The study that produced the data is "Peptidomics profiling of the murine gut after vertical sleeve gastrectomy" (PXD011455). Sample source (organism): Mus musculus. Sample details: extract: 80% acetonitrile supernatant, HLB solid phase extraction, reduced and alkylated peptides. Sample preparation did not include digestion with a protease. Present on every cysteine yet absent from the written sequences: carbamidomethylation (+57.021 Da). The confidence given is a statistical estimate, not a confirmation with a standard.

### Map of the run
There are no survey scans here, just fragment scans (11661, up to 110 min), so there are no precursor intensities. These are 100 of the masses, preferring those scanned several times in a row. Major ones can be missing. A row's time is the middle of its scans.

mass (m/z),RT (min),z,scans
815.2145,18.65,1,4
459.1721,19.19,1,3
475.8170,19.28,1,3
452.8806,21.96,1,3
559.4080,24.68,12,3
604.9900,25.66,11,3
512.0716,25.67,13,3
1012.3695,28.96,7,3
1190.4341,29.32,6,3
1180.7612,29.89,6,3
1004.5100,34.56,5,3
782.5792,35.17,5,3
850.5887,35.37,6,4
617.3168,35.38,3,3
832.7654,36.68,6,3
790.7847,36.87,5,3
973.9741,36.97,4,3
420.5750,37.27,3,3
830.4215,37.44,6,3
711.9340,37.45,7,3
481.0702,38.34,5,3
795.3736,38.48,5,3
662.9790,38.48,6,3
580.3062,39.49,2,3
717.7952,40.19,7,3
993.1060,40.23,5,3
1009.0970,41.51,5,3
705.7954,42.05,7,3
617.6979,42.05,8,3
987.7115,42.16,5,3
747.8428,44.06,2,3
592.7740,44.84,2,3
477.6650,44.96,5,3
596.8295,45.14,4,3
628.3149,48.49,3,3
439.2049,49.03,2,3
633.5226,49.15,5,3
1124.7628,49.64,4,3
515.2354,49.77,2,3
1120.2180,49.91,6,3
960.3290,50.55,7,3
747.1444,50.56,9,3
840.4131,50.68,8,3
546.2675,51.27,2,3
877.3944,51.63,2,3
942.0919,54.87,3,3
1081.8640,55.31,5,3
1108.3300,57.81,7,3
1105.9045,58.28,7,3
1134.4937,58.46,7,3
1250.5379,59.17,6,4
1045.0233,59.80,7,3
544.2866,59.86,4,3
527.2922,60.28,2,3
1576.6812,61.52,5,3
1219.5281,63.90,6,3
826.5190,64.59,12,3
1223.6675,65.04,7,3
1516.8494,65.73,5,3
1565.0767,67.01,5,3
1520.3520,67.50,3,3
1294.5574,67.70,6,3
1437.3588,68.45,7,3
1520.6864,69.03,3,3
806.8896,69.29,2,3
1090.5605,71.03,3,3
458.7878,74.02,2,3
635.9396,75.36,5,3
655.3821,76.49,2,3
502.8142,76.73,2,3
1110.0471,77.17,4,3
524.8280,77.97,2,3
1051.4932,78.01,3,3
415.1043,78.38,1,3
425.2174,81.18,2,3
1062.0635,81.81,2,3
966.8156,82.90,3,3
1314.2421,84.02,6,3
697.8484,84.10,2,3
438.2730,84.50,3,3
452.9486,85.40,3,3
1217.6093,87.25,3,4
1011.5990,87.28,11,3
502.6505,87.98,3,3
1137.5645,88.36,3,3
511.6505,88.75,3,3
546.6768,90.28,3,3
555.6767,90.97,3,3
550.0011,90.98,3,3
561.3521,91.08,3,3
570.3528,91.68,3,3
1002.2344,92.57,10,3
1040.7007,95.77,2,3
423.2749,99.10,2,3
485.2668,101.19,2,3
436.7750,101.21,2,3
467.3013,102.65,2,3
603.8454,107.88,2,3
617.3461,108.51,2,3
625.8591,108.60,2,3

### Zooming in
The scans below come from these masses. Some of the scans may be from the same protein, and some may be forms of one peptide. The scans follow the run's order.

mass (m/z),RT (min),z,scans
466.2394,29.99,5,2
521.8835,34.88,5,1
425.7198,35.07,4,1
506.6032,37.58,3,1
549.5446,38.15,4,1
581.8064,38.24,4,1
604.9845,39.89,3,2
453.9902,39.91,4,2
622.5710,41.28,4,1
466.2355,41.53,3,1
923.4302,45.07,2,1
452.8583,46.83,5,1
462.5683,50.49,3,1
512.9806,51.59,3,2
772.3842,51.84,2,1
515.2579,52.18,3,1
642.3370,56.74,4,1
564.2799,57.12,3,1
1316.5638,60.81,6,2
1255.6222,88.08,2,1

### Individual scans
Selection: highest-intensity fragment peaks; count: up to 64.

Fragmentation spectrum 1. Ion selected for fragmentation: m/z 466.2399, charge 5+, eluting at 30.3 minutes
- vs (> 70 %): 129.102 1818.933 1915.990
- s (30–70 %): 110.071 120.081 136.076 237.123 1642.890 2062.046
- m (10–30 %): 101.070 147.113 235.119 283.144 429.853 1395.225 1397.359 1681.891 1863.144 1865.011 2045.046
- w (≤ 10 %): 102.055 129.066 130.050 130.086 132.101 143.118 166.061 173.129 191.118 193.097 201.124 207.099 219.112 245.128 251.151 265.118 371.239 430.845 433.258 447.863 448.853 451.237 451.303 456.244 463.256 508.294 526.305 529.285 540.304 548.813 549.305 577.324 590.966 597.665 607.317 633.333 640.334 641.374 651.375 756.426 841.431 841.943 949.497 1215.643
Peak identities:
y1 +K	147.113
y5	526.305
y11²⁺	548.813
y16	1681.891
y17 +H	1818.933
y18 +P	1915.990
b2 +TY	265.118
y1-H2O	129.102
y1-NH3	130.086
y11-NH3²⁺	540.304
y18-H2O²⁺	949.497
y19-H2O	2045.046
a2	237.123
int(PH)	235.119
int(FP)	245.128
imm(Q)	101.070
imm(H)	110.071
imm(F)	120.081
imm(Y)	136.076
First choice: TYFPHFDVSHGSAQVKGHGKK
Match probability: 90%
Next best: none found

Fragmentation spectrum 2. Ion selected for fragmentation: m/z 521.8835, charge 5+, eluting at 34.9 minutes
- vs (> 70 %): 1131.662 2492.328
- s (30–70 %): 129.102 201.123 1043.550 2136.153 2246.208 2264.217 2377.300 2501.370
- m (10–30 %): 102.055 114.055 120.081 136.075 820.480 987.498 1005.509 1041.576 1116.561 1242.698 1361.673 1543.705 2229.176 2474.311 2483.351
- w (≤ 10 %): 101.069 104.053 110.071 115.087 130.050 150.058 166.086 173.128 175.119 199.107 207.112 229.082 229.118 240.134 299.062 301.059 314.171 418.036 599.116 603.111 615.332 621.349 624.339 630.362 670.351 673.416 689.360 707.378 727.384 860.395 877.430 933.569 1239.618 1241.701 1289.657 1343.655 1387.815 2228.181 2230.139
Peak identities:
y1 +R	175.119
y5	673.416
y6 +F	820.480
y7 +I	933.569
y9 +PT	1131.662
y10²⁺ +Q	630.362
y11 +K	1387.815
y17	2136.153
y18 +Q	2264.217
y19 +I	2377.300
y20 +D	2492.328
b1 +(ac)-A	114.055
b2 +D	229.082
y10-H2O	1241.701
y10-NH3	1242.698
y10-H2O²⁺	621.349
y18-H2O	2246.208
y20-H2O	2474.311
a3	314.171
int(PT)	199.107
int(DI-CO)	201.123
int(DI)	229.118
imm(E)	102.055
imm(F)	120.081
imm(Y)	136.075
First choice: (ac)-ADIQTERAYQKQPTIFQNKKR
Match probability: 99%
Next best: none found

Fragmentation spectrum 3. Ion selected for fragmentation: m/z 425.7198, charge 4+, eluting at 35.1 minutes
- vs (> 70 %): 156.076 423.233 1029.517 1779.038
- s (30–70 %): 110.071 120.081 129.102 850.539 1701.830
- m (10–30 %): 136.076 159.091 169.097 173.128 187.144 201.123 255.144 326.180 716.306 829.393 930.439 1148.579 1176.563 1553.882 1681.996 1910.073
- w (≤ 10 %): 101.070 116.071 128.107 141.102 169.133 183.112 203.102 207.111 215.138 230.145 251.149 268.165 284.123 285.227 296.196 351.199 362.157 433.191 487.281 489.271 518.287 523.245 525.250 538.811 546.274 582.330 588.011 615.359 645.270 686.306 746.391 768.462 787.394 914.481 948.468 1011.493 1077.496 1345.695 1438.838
Peak identities:
y1 +H	156.076
y2 +V	255.144
y3 +A	326.180
y4 +P	423.233
b2 +VT	201.123
b7	746.391
b9 +PA	914.481
b2-H2O	183.112
b3-H2O	296.196
b10-H2O	1011.493
a2	173.128
int(PA-CO)	141.102
int(PA)	169.097
int(TL-CO)	187.144
int(TL)	215.138
int(PAV)	268.165
int(PAD)	284.123
int(SHH)	362.157
int(ASHH)	433.191
imm(H)	110.071
imm(F)	120.081
First choice: VTLASHHPADFTPAVH
Match probability: 99%
Next best: none found

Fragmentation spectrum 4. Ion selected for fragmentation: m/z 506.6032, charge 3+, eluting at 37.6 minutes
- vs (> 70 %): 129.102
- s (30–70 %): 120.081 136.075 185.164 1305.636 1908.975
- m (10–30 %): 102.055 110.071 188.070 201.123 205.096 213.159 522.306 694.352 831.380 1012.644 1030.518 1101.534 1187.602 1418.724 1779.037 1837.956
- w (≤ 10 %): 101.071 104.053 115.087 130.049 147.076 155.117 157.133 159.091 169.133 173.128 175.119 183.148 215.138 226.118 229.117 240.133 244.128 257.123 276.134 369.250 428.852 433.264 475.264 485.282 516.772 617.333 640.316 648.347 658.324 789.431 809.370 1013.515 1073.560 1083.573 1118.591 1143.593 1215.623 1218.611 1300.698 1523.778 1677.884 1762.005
Peak identities:
y1 +W	205.096
y2 +A	276.134
y4 +KA	475.264
y7 +SNI	789.431
y9²⁺ +DK	516.772
y11 +GE	1218.611
y12 +S	1305.636
y13 +L	1418.724
b2 +VL	213.159
b13-H2O²⁺	648.347
a2	185.164
imm(E)	102.055
imm(W)	159.091
First choice: VLSGEDKSNIKAAW
Match probability: 99%
Next best: none found

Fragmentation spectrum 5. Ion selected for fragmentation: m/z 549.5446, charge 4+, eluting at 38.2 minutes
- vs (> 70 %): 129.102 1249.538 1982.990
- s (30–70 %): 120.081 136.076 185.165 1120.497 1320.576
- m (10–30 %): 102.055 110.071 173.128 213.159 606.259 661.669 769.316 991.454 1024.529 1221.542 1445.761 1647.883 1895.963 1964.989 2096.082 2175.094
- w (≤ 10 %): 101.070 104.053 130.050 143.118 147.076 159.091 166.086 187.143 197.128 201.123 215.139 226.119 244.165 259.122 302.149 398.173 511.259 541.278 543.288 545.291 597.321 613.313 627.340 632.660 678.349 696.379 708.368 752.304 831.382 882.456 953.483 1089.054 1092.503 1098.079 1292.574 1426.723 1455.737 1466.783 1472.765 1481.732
Against scan 4, the neutral mass is about 677.36 Da heavier. Shared peaks include scan 4's b2. Shifted by that mass: that scan's y1 to 882.456 (y9 here), y2 to 953.483 (y10 here), y7 to 1466.783 (y15 here), y11 to 1895.963 (y19 here), y12 to 1982.990 (y20 here).
Peak identities:
y2 +GA	147.076
y5 +GGH	398.173
y6 +I	511.259
y8 +GK	696.379
y9 +W	882.456
y10 +A	953.483
y11 +A	1024.529
y15	1466.783
y19	1895.963
y19³⁺	632.660
y20 +S	1982.990
y20³⁺	661.669
y21 +L	2096.082
b2 +VL	213.159
y20-H2O	1964.989
b12-NH3²⁺	613.313
a2	185.165
p-NH3⁴⁺	545.291
p²⁺	1098.079
imm(E)	102.055
imm(H)	110.071
imm(W)	159.091
First choice: VLSGEDKSNIKAAWGKIGGHGA
Match probability: 99%
Next best: none found

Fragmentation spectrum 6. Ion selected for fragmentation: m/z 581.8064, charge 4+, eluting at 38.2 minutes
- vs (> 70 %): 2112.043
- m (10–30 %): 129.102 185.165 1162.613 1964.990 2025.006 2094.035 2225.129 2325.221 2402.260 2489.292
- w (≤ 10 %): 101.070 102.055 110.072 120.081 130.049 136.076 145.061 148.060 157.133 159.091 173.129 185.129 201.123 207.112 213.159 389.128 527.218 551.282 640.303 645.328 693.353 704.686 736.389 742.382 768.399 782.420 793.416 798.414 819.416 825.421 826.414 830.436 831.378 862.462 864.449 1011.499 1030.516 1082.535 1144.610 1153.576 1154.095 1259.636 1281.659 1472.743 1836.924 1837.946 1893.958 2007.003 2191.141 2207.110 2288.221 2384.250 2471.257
Against scan 5, this peptide measures about 129.05 Da heavier. Shared peaks include scan 5's b2. Shifted by that mass: that scan's y5 to 527.218 (y6 here), y6 to 640.303 (y7 here), y8 to 825.421 (y9 here), y9 to 1011.499 (y10 here), y10 to 1082.535 (y11 here).
Peak identities:
y1 +E	148.060
y6	527.218
y7 +I	640.303
y8 +K	768.399
y9 +G	825.421
y10 +W	1011.499
y11 +A	1082.535
y12 +A	1153.576
y13 +K	1281.659
y16²⁺ +SNI	798.414
y17²⁺ +K	862.462
y20 +GED	2025.006
y21 +S	2112.043
y21³⁺	704.686
y22 +L	2225.129
y22³⁺	742.382
b2 +VL	213.159
y1-H2O	130.049
y20-H2O	2007.003
y21-H2O	2094.035
y22-H2O	2207.110
a2	185.165
int(SG)	145.061
int(LS-CO)	173.129
int(LS)	201.123
int(SGED)	389.128
imm(E)	102.055
imm(H)	110.072
imm(W)	159.091
First choice: VLSGEDKSNIKAAWGKIGGHGAE
Match probability: 99%
Next best: none found

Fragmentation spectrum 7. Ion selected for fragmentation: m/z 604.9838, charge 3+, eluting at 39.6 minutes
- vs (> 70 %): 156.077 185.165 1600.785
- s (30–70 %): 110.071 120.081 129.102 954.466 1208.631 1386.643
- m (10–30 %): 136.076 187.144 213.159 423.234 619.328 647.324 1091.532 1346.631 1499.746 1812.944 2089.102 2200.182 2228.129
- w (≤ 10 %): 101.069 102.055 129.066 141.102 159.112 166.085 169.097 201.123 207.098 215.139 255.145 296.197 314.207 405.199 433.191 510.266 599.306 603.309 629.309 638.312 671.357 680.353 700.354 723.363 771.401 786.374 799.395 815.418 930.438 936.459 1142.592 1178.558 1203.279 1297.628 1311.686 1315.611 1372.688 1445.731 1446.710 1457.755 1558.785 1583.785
Compared with scan 3, this peptide measures about 113.08 Da heavier. Shared peaks include that scan's y1, y2 and y4. Shifted by that mass: scan 3's b2 to 314.207 (b3 here).
Peak identities:
y1 +H	156.077
y2 +V	255.145
y4 +PA	423.234
y6 +FT	671.357
y7 +D	786.374
y9 +PA	954.466
y10 +H	1091.532
y12 +SH	1315.611
y13 +A	1386.643
y14 +L	1499.746
y15 +T	1600.785
b2 +LV	213.159
b3 +T	314.207
b11	1142.592
b15	1558.785
y9-H2O	936.459
b3-H2O	296.197
b13-H2O	1372.688
a2	185.165
p-NH3³⁺	599.306
p	1812.944
int(PA-CO)	141.102
int(PA)	169.097
int(TL-CO)	187.144
int(VT)	201.123
int(TL)	215.139
int(ASHH)	433.191
imm(H)	110.071
imm(F)	120.081
First choice: LVTLASHHPADFTPAVH
Match probability: 99%
Next best: none found

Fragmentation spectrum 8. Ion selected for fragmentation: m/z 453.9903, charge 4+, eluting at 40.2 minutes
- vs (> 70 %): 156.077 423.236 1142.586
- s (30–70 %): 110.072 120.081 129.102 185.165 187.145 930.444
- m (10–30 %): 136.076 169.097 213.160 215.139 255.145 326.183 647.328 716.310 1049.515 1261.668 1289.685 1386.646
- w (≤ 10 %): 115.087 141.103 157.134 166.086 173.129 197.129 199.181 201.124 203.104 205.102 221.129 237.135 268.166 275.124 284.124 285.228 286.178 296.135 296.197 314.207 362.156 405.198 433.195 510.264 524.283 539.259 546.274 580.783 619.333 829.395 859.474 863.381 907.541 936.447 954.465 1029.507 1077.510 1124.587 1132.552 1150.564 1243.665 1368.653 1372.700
Same neutral mass as scan 7, at another charge. Recurring here: that scan's b2, b3, b11, y1, y2, y4, y9 and y13.
Peak identities:
y1 +H	156.077
y2 +V	255.145
y3 +A	326.183
y4 +P	423.236
y5 +T	524.283
y9	954.465
y10²⁺ +H	546.274
y13 +ASH	1386.646
b2 +LV	213.160
b3 +T	314.207
b8	859.474
b11 +PAD	1142.586
y2-H2O	237.135
y9-H2O	936.447
y13-H2O	1368.653
b3-H2O	296.197
b11-H2O	1124.587
b13-H2O	1372.700
a2	185.165
int(PA-CO)	141.103
int(PA)	169.097
int(VT-CO)	173.129
int(TL-CO)	187.145
int(TL-H2O)	197.129
int(VT)	201.124
int(TL)	215.139
int(PAV)	268.166
int(HH)	275.124
int(PAD)	284.124
int(TLA)	286.178
int(ASH)	296.135
int(SHH)	362.156
int(ASHH)	433.195
imm(H)	110.072
imm(F)	120.081
First choice: LVTLASHHPADFTPAVH
Match probability: 99%
Next best: none found

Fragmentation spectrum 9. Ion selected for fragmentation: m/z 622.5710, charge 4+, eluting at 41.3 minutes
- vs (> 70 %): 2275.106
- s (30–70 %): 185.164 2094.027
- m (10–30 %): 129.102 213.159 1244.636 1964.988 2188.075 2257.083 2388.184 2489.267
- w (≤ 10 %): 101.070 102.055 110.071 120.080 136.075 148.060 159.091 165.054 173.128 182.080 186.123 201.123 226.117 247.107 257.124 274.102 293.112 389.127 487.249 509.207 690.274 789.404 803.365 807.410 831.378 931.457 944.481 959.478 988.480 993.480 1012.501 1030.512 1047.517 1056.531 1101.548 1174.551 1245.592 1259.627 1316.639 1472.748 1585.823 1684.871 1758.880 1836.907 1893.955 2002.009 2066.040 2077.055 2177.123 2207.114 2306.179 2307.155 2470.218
Against scan 6, this peptide measures about 163.06 Da heavier. Shared peaks include scan 6's b2. Shifted by that mass: that scan's y6 to 690.274 (y7 here), y7 to 803.365 (y8 here), y8 to 931.457 (y9 here), y9 to 988.480 (y10 here), y10 to 1174.551 (y11 here).
Peak identities:
y1 +Y	182.080
y7	690.274
y8 +I	803.365
y9 +K	931.457
y10 +G	988.480
y11 +W	1174.551
y12 +A	1245.592
y13 +A	1316.639
y17	1758.880
y19 +DK	2002.009
y21 +GE	2188.075
y22 +S	2275.106
y23 +L	2388.184
b2 +VL	213.159
b16	1684.871
b22	2177.123
b23 +E	2306.179
y2-H2O	293.112
y22-H2O	2257.083
a2	185.164
int(LS-CO)	173.128
int(GK)	186.123
int(LS)	201.123
int(SGE)	274.102
int(SGED)	389.127
imm(E)	102.055
imm(H)	110.071
imm(Y)	136.075
imm(W)	159.091
First choice: VLSGEDKSNIKAAWGKIGGHGAEY
Match probability: 99%
Next best: none found

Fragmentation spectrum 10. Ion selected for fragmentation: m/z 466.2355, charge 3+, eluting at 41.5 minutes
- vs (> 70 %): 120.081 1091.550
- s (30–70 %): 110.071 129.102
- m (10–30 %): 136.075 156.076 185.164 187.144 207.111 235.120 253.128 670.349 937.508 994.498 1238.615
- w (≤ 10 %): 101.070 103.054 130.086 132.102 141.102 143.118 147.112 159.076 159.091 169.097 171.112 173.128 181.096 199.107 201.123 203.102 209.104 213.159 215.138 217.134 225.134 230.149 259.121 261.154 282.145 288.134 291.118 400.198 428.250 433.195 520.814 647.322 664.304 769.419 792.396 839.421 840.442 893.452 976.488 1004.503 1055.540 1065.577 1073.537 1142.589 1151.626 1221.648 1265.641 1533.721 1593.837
Peak identities:
y1 +H	156.076
y2 +P	253.128
y3 +F	400.198
y5 +TY	664.304
y6 +K	792.396
y7 +T	893.452
y8 +T	994.498
y9 +P	1091.550
y10 +F	1238.615
b2 +AS	159.076
y2-H2O	235.120
y8-H2O	976.488
y9-H2O	1073.537
b3-H2O	288.134
int(PT-CO)	171.112
int(PT-H2O)	181.096
int(PT)	199.107
int(TT)	203.102
int(TK)	230.149
int(PTTK)	428.250
imm(H)	110.071
imm(F)	120.081
imm(Y)	136.075
First choice: ASFPTTKTYFPH
Match probability: 99%
Next best: none found

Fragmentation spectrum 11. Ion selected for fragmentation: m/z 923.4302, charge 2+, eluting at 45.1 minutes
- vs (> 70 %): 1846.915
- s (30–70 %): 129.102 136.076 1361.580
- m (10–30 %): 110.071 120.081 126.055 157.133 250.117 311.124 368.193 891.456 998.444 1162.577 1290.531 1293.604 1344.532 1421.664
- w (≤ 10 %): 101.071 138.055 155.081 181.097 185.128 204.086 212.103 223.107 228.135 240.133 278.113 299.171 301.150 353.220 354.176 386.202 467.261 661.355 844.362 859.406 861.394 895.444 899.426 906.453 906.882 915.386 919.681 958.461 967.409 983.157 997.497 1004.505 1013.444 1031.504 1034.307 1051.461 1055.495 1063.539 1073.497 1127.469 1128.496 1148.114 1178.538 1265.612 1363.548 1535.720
Peak identities:
y2 +YE	311.124
y8	998.444
y9 +E	1127.469
y10 +Y	1290.531
y11 +A	1361.580
b2 +AL	185.128
b3 +N	299.171
b4 +S	386.202
b9	1004.505
b11 +SA	1162.577
b12 +M	1293.604
b13 +Q	1421.664
b14 +N	1535.720
y11-NH3	1344.532
b4-H2O	368.193
b5-H2O	467.261
a2	157.133
int(LN)	228.135
int(NY-CO)	250.117
int(NY)	278.113
int(NSV)	301.150
imm(Q)	101.071
imm(Y)	136.076
First choice: ALNSVAYERSAMQNYE
Match probability: 99%
Next best: none found

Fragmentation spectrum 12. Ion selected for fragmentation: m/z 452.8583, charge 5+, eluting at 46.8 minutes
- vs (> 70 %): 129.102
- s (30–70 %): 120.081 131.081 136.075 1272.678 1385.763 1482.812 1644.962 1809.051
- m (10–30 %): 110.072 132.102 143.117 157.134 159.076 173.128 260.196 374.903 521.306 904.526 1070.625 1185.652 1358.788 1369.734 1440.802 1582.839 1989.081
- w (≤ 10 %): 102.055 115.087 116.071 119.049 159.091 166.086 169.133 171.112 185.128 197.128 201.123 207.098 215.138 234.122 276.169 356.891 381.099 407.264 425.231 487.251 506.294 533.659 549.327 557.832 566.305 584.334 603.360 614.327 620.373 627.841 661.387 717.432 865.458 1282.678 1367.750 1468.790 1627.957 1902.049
Peak identities:
y1 +L	132.102
y2 +K	260.196
y3 +F	407.264
y4 +N	521.306
y5 +V	620.373
y6 +P	717.432
y16	1902.049
y17 +S	1989.081
b2 +SA	159.076
a2	131.081
imm(H)	110.072
imm(F)	120.081
First choice: SALSDLHAHKLRVDPVNFKL
Match probability: 90%
Next best: none found

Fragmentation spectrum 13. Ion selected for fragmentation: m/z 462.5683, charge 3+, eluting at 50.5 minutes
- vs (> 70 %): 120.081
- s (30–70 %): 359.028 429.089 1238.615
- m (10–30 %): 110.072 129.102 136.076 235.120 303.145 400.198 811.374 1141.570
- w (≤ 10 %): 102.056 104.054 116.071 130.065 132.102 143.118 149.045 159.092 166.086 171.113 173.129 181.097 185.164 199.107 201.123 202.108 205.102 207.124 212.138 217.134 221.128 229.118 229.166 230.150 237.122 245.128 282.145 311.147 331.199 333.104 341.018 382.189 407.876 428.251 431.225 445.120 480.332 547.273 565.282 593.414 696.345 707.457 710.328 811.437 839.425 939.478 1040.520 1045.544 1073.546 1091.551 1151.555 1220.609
Peak identities:
y1 +F	166.086
y2 +H	303.145
y3 +P	400.198
y4 +F	547.273
y5 +Y	710.328
y6 +T	811.374
y7 +K	939.478
y8 +T	1040.520
y9 +T	1141.570
y10 +P	1238.615
b2 +FP	245.128
b7	839.425
b10 +FPH	1220.609
y3-H2O	382.189
a2	217.134
a7	811.437
int(PT-CO)	171.113
int(PT-H2O)	181.097
int(PT)	199.107
int(PH-CO)	207.124
int(TK-H2O)	212.138
int(TK)	230.150
int(PH)	235.120
int(TTK)	331.199
int(PTTK)	428.251
imm(H)	110.072
imm(F)	120.081
imm(Y)	136.076
First choice: FPTTKTYFPHF
Match probability: 99%
Next best: none found

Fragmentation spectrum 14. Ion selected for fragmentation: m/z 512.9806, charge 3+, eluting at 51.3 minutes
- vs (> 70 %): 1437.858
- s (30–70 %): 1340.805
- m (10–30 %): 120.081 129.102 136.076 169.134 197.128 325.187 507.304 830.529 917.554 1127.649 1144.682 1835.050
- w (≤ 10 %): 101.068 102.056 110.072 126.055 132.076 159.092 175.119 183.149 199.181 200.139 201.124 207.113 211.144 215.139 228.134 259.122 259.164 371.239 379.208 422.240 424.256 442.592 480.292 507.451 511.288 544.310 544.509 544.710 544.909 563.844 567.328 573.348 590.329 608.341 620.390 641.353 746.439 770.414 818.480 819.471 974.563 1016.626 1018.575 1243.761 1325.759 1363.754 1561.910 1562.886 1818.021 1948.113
Peak identities:
y1 +R	175.119
y3 +FG	379.208
y4 +K	507.304
y5 +I	620.390
y7 +PL	830.529
y9 +VS	1016.626
y10 +Q	1144.682
y11 +V	1243.761
y12 +P	1340.805
y13 +P	1437.858
b2 +VP	197.128
b9	917.554
y10-NH3	1127.649
y10-H2O²⁺	563.844
a2	169.134
int(PL-CO)	183.149
int(VQ-CO)	200.139
int(PL)	211.144
int(VQ)	228.134
int(PVQ)	325.187
int(PPVQ)	422.240
int(PVQV)	424.256
int(PVQVS)	511.288
int(PPVQVS)	608.341
imm(F)	120.081
First choice: VPPVQVSPLIKFGR
Match probability: 99%
Next best: none found

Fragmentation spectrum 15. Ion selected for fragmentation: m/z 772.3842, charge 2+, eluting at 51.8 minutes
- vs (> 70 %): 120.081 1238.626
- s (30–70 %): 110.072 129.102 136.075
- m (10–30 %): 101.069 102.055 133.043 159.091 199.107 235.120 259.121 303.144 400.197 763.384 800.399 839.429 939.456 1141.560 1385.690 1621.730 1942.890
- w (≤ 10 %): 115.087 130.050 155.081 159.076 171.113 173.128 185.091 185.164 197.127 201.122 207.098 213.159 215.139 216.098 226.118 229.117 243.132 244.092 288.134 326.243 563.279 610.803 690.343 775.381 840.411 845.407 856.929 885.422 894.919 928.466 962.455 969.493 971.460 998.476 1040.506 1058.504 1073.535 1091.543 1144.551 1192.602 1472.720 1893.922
Relative to scan 10, the neutral mass is about 147.07 Da heavier. Recurring here: scan 10's b2. Shifted by that mass: that scan's y1 to 303.144 (y2 here), y2 to 400.197 (y3 here), y6 to 939.456 (y7 here), y7 to 1040.506 (y8 here), y8 to 1141.560 (y9 here).
Peak identities:
y2 +HF	303.144
y3 +P	400.197
y7	939.456
y8 +T	1040.506
y9 +T	1141.560
y10 +P	1238.626
y11 +F	1385.690
y12 +S	1472.720
b2 +AS	159.076
b10	1144.551
y10-H2O²⁺	610.803
b3-H2O	288.134
p-H2O²⁺	763.384
int(PT-CO)	171.113
int(PT)	199.107
int(PH)	235.120
imm(H)	110.072
imm(F)	120.081
imm(Y)	136.075
First choice: ASFPTTKTYFPHF
Match probability: 99%
Next best: none found

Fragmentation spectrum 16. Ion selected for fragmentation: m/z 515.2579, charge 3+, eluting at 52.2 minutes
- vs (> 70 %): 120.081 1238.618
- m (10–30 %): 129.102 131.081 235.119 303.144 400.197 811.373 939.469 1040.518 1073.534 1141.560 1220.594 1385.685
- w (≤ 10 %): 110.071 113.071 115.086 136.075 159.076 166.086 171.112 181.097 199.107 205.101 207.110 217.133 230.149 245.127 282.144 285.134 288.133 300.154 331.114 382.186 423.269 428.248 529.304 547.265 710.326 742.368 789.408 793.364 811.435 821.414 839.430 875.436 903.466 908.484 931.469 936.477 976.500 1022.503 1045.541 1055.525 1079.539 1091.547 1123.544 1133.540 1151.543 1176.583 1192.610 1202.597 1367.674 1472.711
Same neutral mass as scan 15, in a different charge state and at about the same time. Recurring here: scan 15's y2, y3, y7, y8, y9, y10, y11 and y12.
Peak identities:
y1 +F	166.086
y2 +H	303.144
y3 +P	400.197
y4 +F	547.265
y5 +Y	710.326
y6 +T	811.373
y7 +K	939.469
y8 +T	1040.518
y9 +T	1141.560
y10 +P	1238.618
y11 +F	1385.685
y12 +S	1472.711
b2 +AS	159.076
y2-H2O	285.134
y3-H2O	382.186
y6-H2O	793.364
y8-H2O	1022.503
y9-H2O	1123.544
y11-H2O	1367.674
b3-H2O	288.133
a2	131.081
int(PT-CO)	171.112
int(PT-H2O)	181.097
int(PT)	199.107
int(FP-CO)	217.133
int(TK)	230.149
int(PH)	235.119
int(FP)	245.127
int(PTT-H2O)	282.144
int(PTT)	300.154
int(PTTK)	428.248
imm(H)	110.071
imm(F)	120.081
imm(Y)	136.075
First choice: ASFPTTKTYFPHF
Match probability: 99%
Next best: none found

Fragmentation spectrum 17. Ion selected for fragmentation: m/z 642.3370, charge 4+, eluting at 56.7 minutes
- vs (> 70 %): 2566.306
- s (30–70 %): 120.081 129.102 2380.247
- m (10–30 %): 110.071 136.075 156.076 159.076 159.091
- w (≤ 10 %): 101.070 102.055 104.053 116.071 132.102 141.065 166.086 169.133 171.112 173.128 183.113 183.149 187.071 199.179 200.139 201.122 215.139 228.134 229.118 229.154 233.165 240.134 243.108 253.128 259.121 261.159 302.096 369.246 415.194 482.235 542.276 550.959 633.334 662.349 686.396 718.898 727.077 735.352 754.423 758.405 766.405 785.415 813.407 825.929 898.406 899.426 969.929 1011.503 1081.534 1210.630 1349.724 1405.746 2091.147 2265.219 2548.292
Peak identities:
y1 +H	156.076
y2 +S	243.108
y7	735.352
y8 +Y	898.406
y9 +L	1011.503
y11 +KA	1210.630
y12²⁺ +L	662.349
y13²⁺ +L	718.898
y14²⁺ +A	754.423
y19	2091.147
y21 +SS	2265.219
y22 +D	2380.247
b2 +DA	187.071
b3 +D	302.096
a2	159.076
p	2566.306
imm(Q)	101.070
imm(E)	102.055
imm(H)	110.071
imm(Y)	136.075
First choice: DADSSVEKQVALLKALYGHGQISH
Match probability: 99%
Next best: none found

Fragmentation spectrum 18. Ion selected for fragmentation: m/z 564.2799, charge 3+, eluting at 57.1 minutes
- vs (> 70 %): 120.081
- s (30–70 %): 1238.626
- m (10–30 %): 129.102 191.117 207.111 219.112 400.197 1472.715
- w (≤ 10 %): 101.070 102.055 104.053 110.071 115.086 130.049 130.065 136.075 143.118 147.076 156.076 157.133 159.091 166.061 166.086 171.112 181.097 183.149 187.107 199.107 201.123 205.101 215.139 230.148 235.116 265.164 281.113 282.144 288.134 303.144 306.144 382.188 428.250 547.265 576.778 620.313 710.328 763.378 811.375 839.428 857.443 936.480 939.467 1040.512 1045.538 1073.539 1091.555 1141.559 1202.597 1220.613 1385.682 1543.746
Against scan 15, this peptide measures about 147.06 Da heavier. The peaks in common include that scan's y2, y3, y7, y8, y9, y10, y11 and y12. Moved by the same mass: that scan's b2 to 306.144 (b3 here).
Peak identities:
y1 +F	166.086
y2 +H	303.144
y3 +P	400.197
y4 +F	547.265
y5 +Y	710.328
y6 +T	811.375
y7 +K	939.467
y8 +T	1040.512
y9 +T	1141.559
y10 +P	1238.626
y11 +F	1385.682
y12 +S	1472.715
y13 +A	1543.746
b2 +FA	219.112
b3 +S	306.144
b13²⁺	763.378
y3-H2O	382.188
y10-H2O	1220.613
b3-H2O	288.134
a2	191.117
int(PT-CO)	171.112
int(PT-H2O)	181.097
int(PT)	199.107
int(TK)	230.148
int(PH)	235.116
int(PTTK)	428.250
imm(H)	110.071
imm(F)	120.081
imm(Y)	136.075
First choice: FASFPTTKTYFPHF
Match probability: 99%
Next best: none found

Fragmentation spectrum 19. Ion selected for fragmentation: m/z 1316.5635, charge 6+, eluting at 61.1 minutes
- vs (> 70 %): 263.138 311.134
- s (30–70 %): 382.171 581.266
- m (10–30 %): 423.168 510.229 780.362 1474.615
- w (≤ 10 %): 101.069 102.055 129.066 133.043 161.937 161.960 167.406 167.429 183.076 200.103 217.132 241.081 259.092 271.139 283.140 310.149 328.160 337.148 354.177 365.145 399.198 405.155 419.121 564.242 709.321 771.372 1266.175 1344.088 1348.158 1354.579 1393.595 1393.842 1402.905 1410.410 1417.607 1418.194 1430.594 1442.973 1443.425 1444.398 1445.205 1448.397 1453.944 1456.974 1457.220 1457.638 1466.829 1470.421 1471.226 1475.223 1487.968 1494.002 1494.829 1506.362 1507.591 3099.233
Peak identities: nothing assigned
First choice: no peptide assigned

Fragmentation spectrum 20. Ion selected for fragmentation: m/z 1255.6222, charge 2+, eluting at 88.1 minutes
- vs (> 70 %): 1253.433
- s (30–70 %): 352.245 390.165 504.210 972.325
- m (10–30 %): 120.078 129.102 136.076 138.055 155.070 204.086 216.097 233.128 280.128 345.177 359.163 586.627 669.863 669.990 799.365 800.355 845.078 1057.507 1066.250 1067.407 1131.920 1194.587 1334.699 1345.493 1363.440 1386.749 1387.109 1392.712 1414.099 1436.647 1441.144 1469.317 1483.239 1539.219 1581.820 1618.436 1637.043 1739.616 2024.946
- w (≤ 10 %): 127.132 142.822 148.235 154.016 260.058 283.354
Peak identities: nothing assigned
First choice: unidentified

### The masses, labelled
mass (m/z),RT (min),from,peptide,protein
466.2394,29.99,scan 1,TYFPHFDVSHGSAQVKGHGKK,Hba (or a close relative)
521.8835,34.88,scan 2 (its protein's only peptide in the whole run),(ac)-ADIQTERAYQKQPTIFQNKKR,Rps11 (rests on one peptide)
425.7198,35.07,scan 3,VTLASHHPADFTPAVH,Hba (or a close relative)
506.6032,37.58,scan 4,VLSGEDKSNIKAAW,Hba (or a close relative)
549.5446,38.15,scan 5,VLSGEDKSNIKAAWGKIGGHGA,Hba (or a close relative)
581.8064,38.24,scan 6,VLSGEDKSNIKAAWGKIGGHGAE,Hba (or a close relative)
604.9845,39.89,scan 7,LVTLASHHPADFTPAVH,Hba (or a close relative)
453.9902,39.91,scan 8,LVTLASHHPADFTPAVH,Hba (or a close relative)
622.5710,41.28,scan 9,VLSGEDKSNIKAAWGKIGGHGAEY,Hba (or a close relative)
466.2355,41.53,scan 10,ASFPTTKTYFPH,Hba (or a close relative)
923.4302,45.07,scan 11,ALNSVAYERSAMQNYE,Tac1
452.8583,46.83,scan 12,SALSDLHAHKLRVDPVNFKL,Hba (or a close relative)
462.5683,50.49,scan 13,FPTTKTYFPHF,Hba (or a close relative)
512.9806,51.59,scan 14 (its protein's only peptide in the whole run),VPPVQVSPLIKFGR,Atp5me (rests on one peptide)
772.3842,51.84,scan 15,ASFPTTKTYFPHF,Hba (or a close relative)
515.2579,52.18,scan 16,ASFPTTKTYFPHF,Hba (or a close relative)
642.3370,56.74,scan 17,DADSSVEKQVALLKALYGHGQISH,Tac1
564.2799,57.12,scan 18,FASFPTTKTYFPHF,Hba (or a close relative)
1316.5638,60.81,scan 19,unassigned,-
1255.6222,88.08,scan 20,unassigned,-

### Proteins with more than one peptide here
- Scans 1, 3, 4, 5, 6, 7, 8, 9, 10, 12, 13, 15, 16 and 18: 12 peptides of Hemoglobin subunit alpha (Hba, P01942). These scans cover residues 2-25, 34-62, 82-101 and 107-123 of its 142 residues.
- Scans 11 and 17: 2 peptides of Protachykinin-1 (Tac1, P41539). These scans cover residues 72-95 and 111-126 of its 130 residues.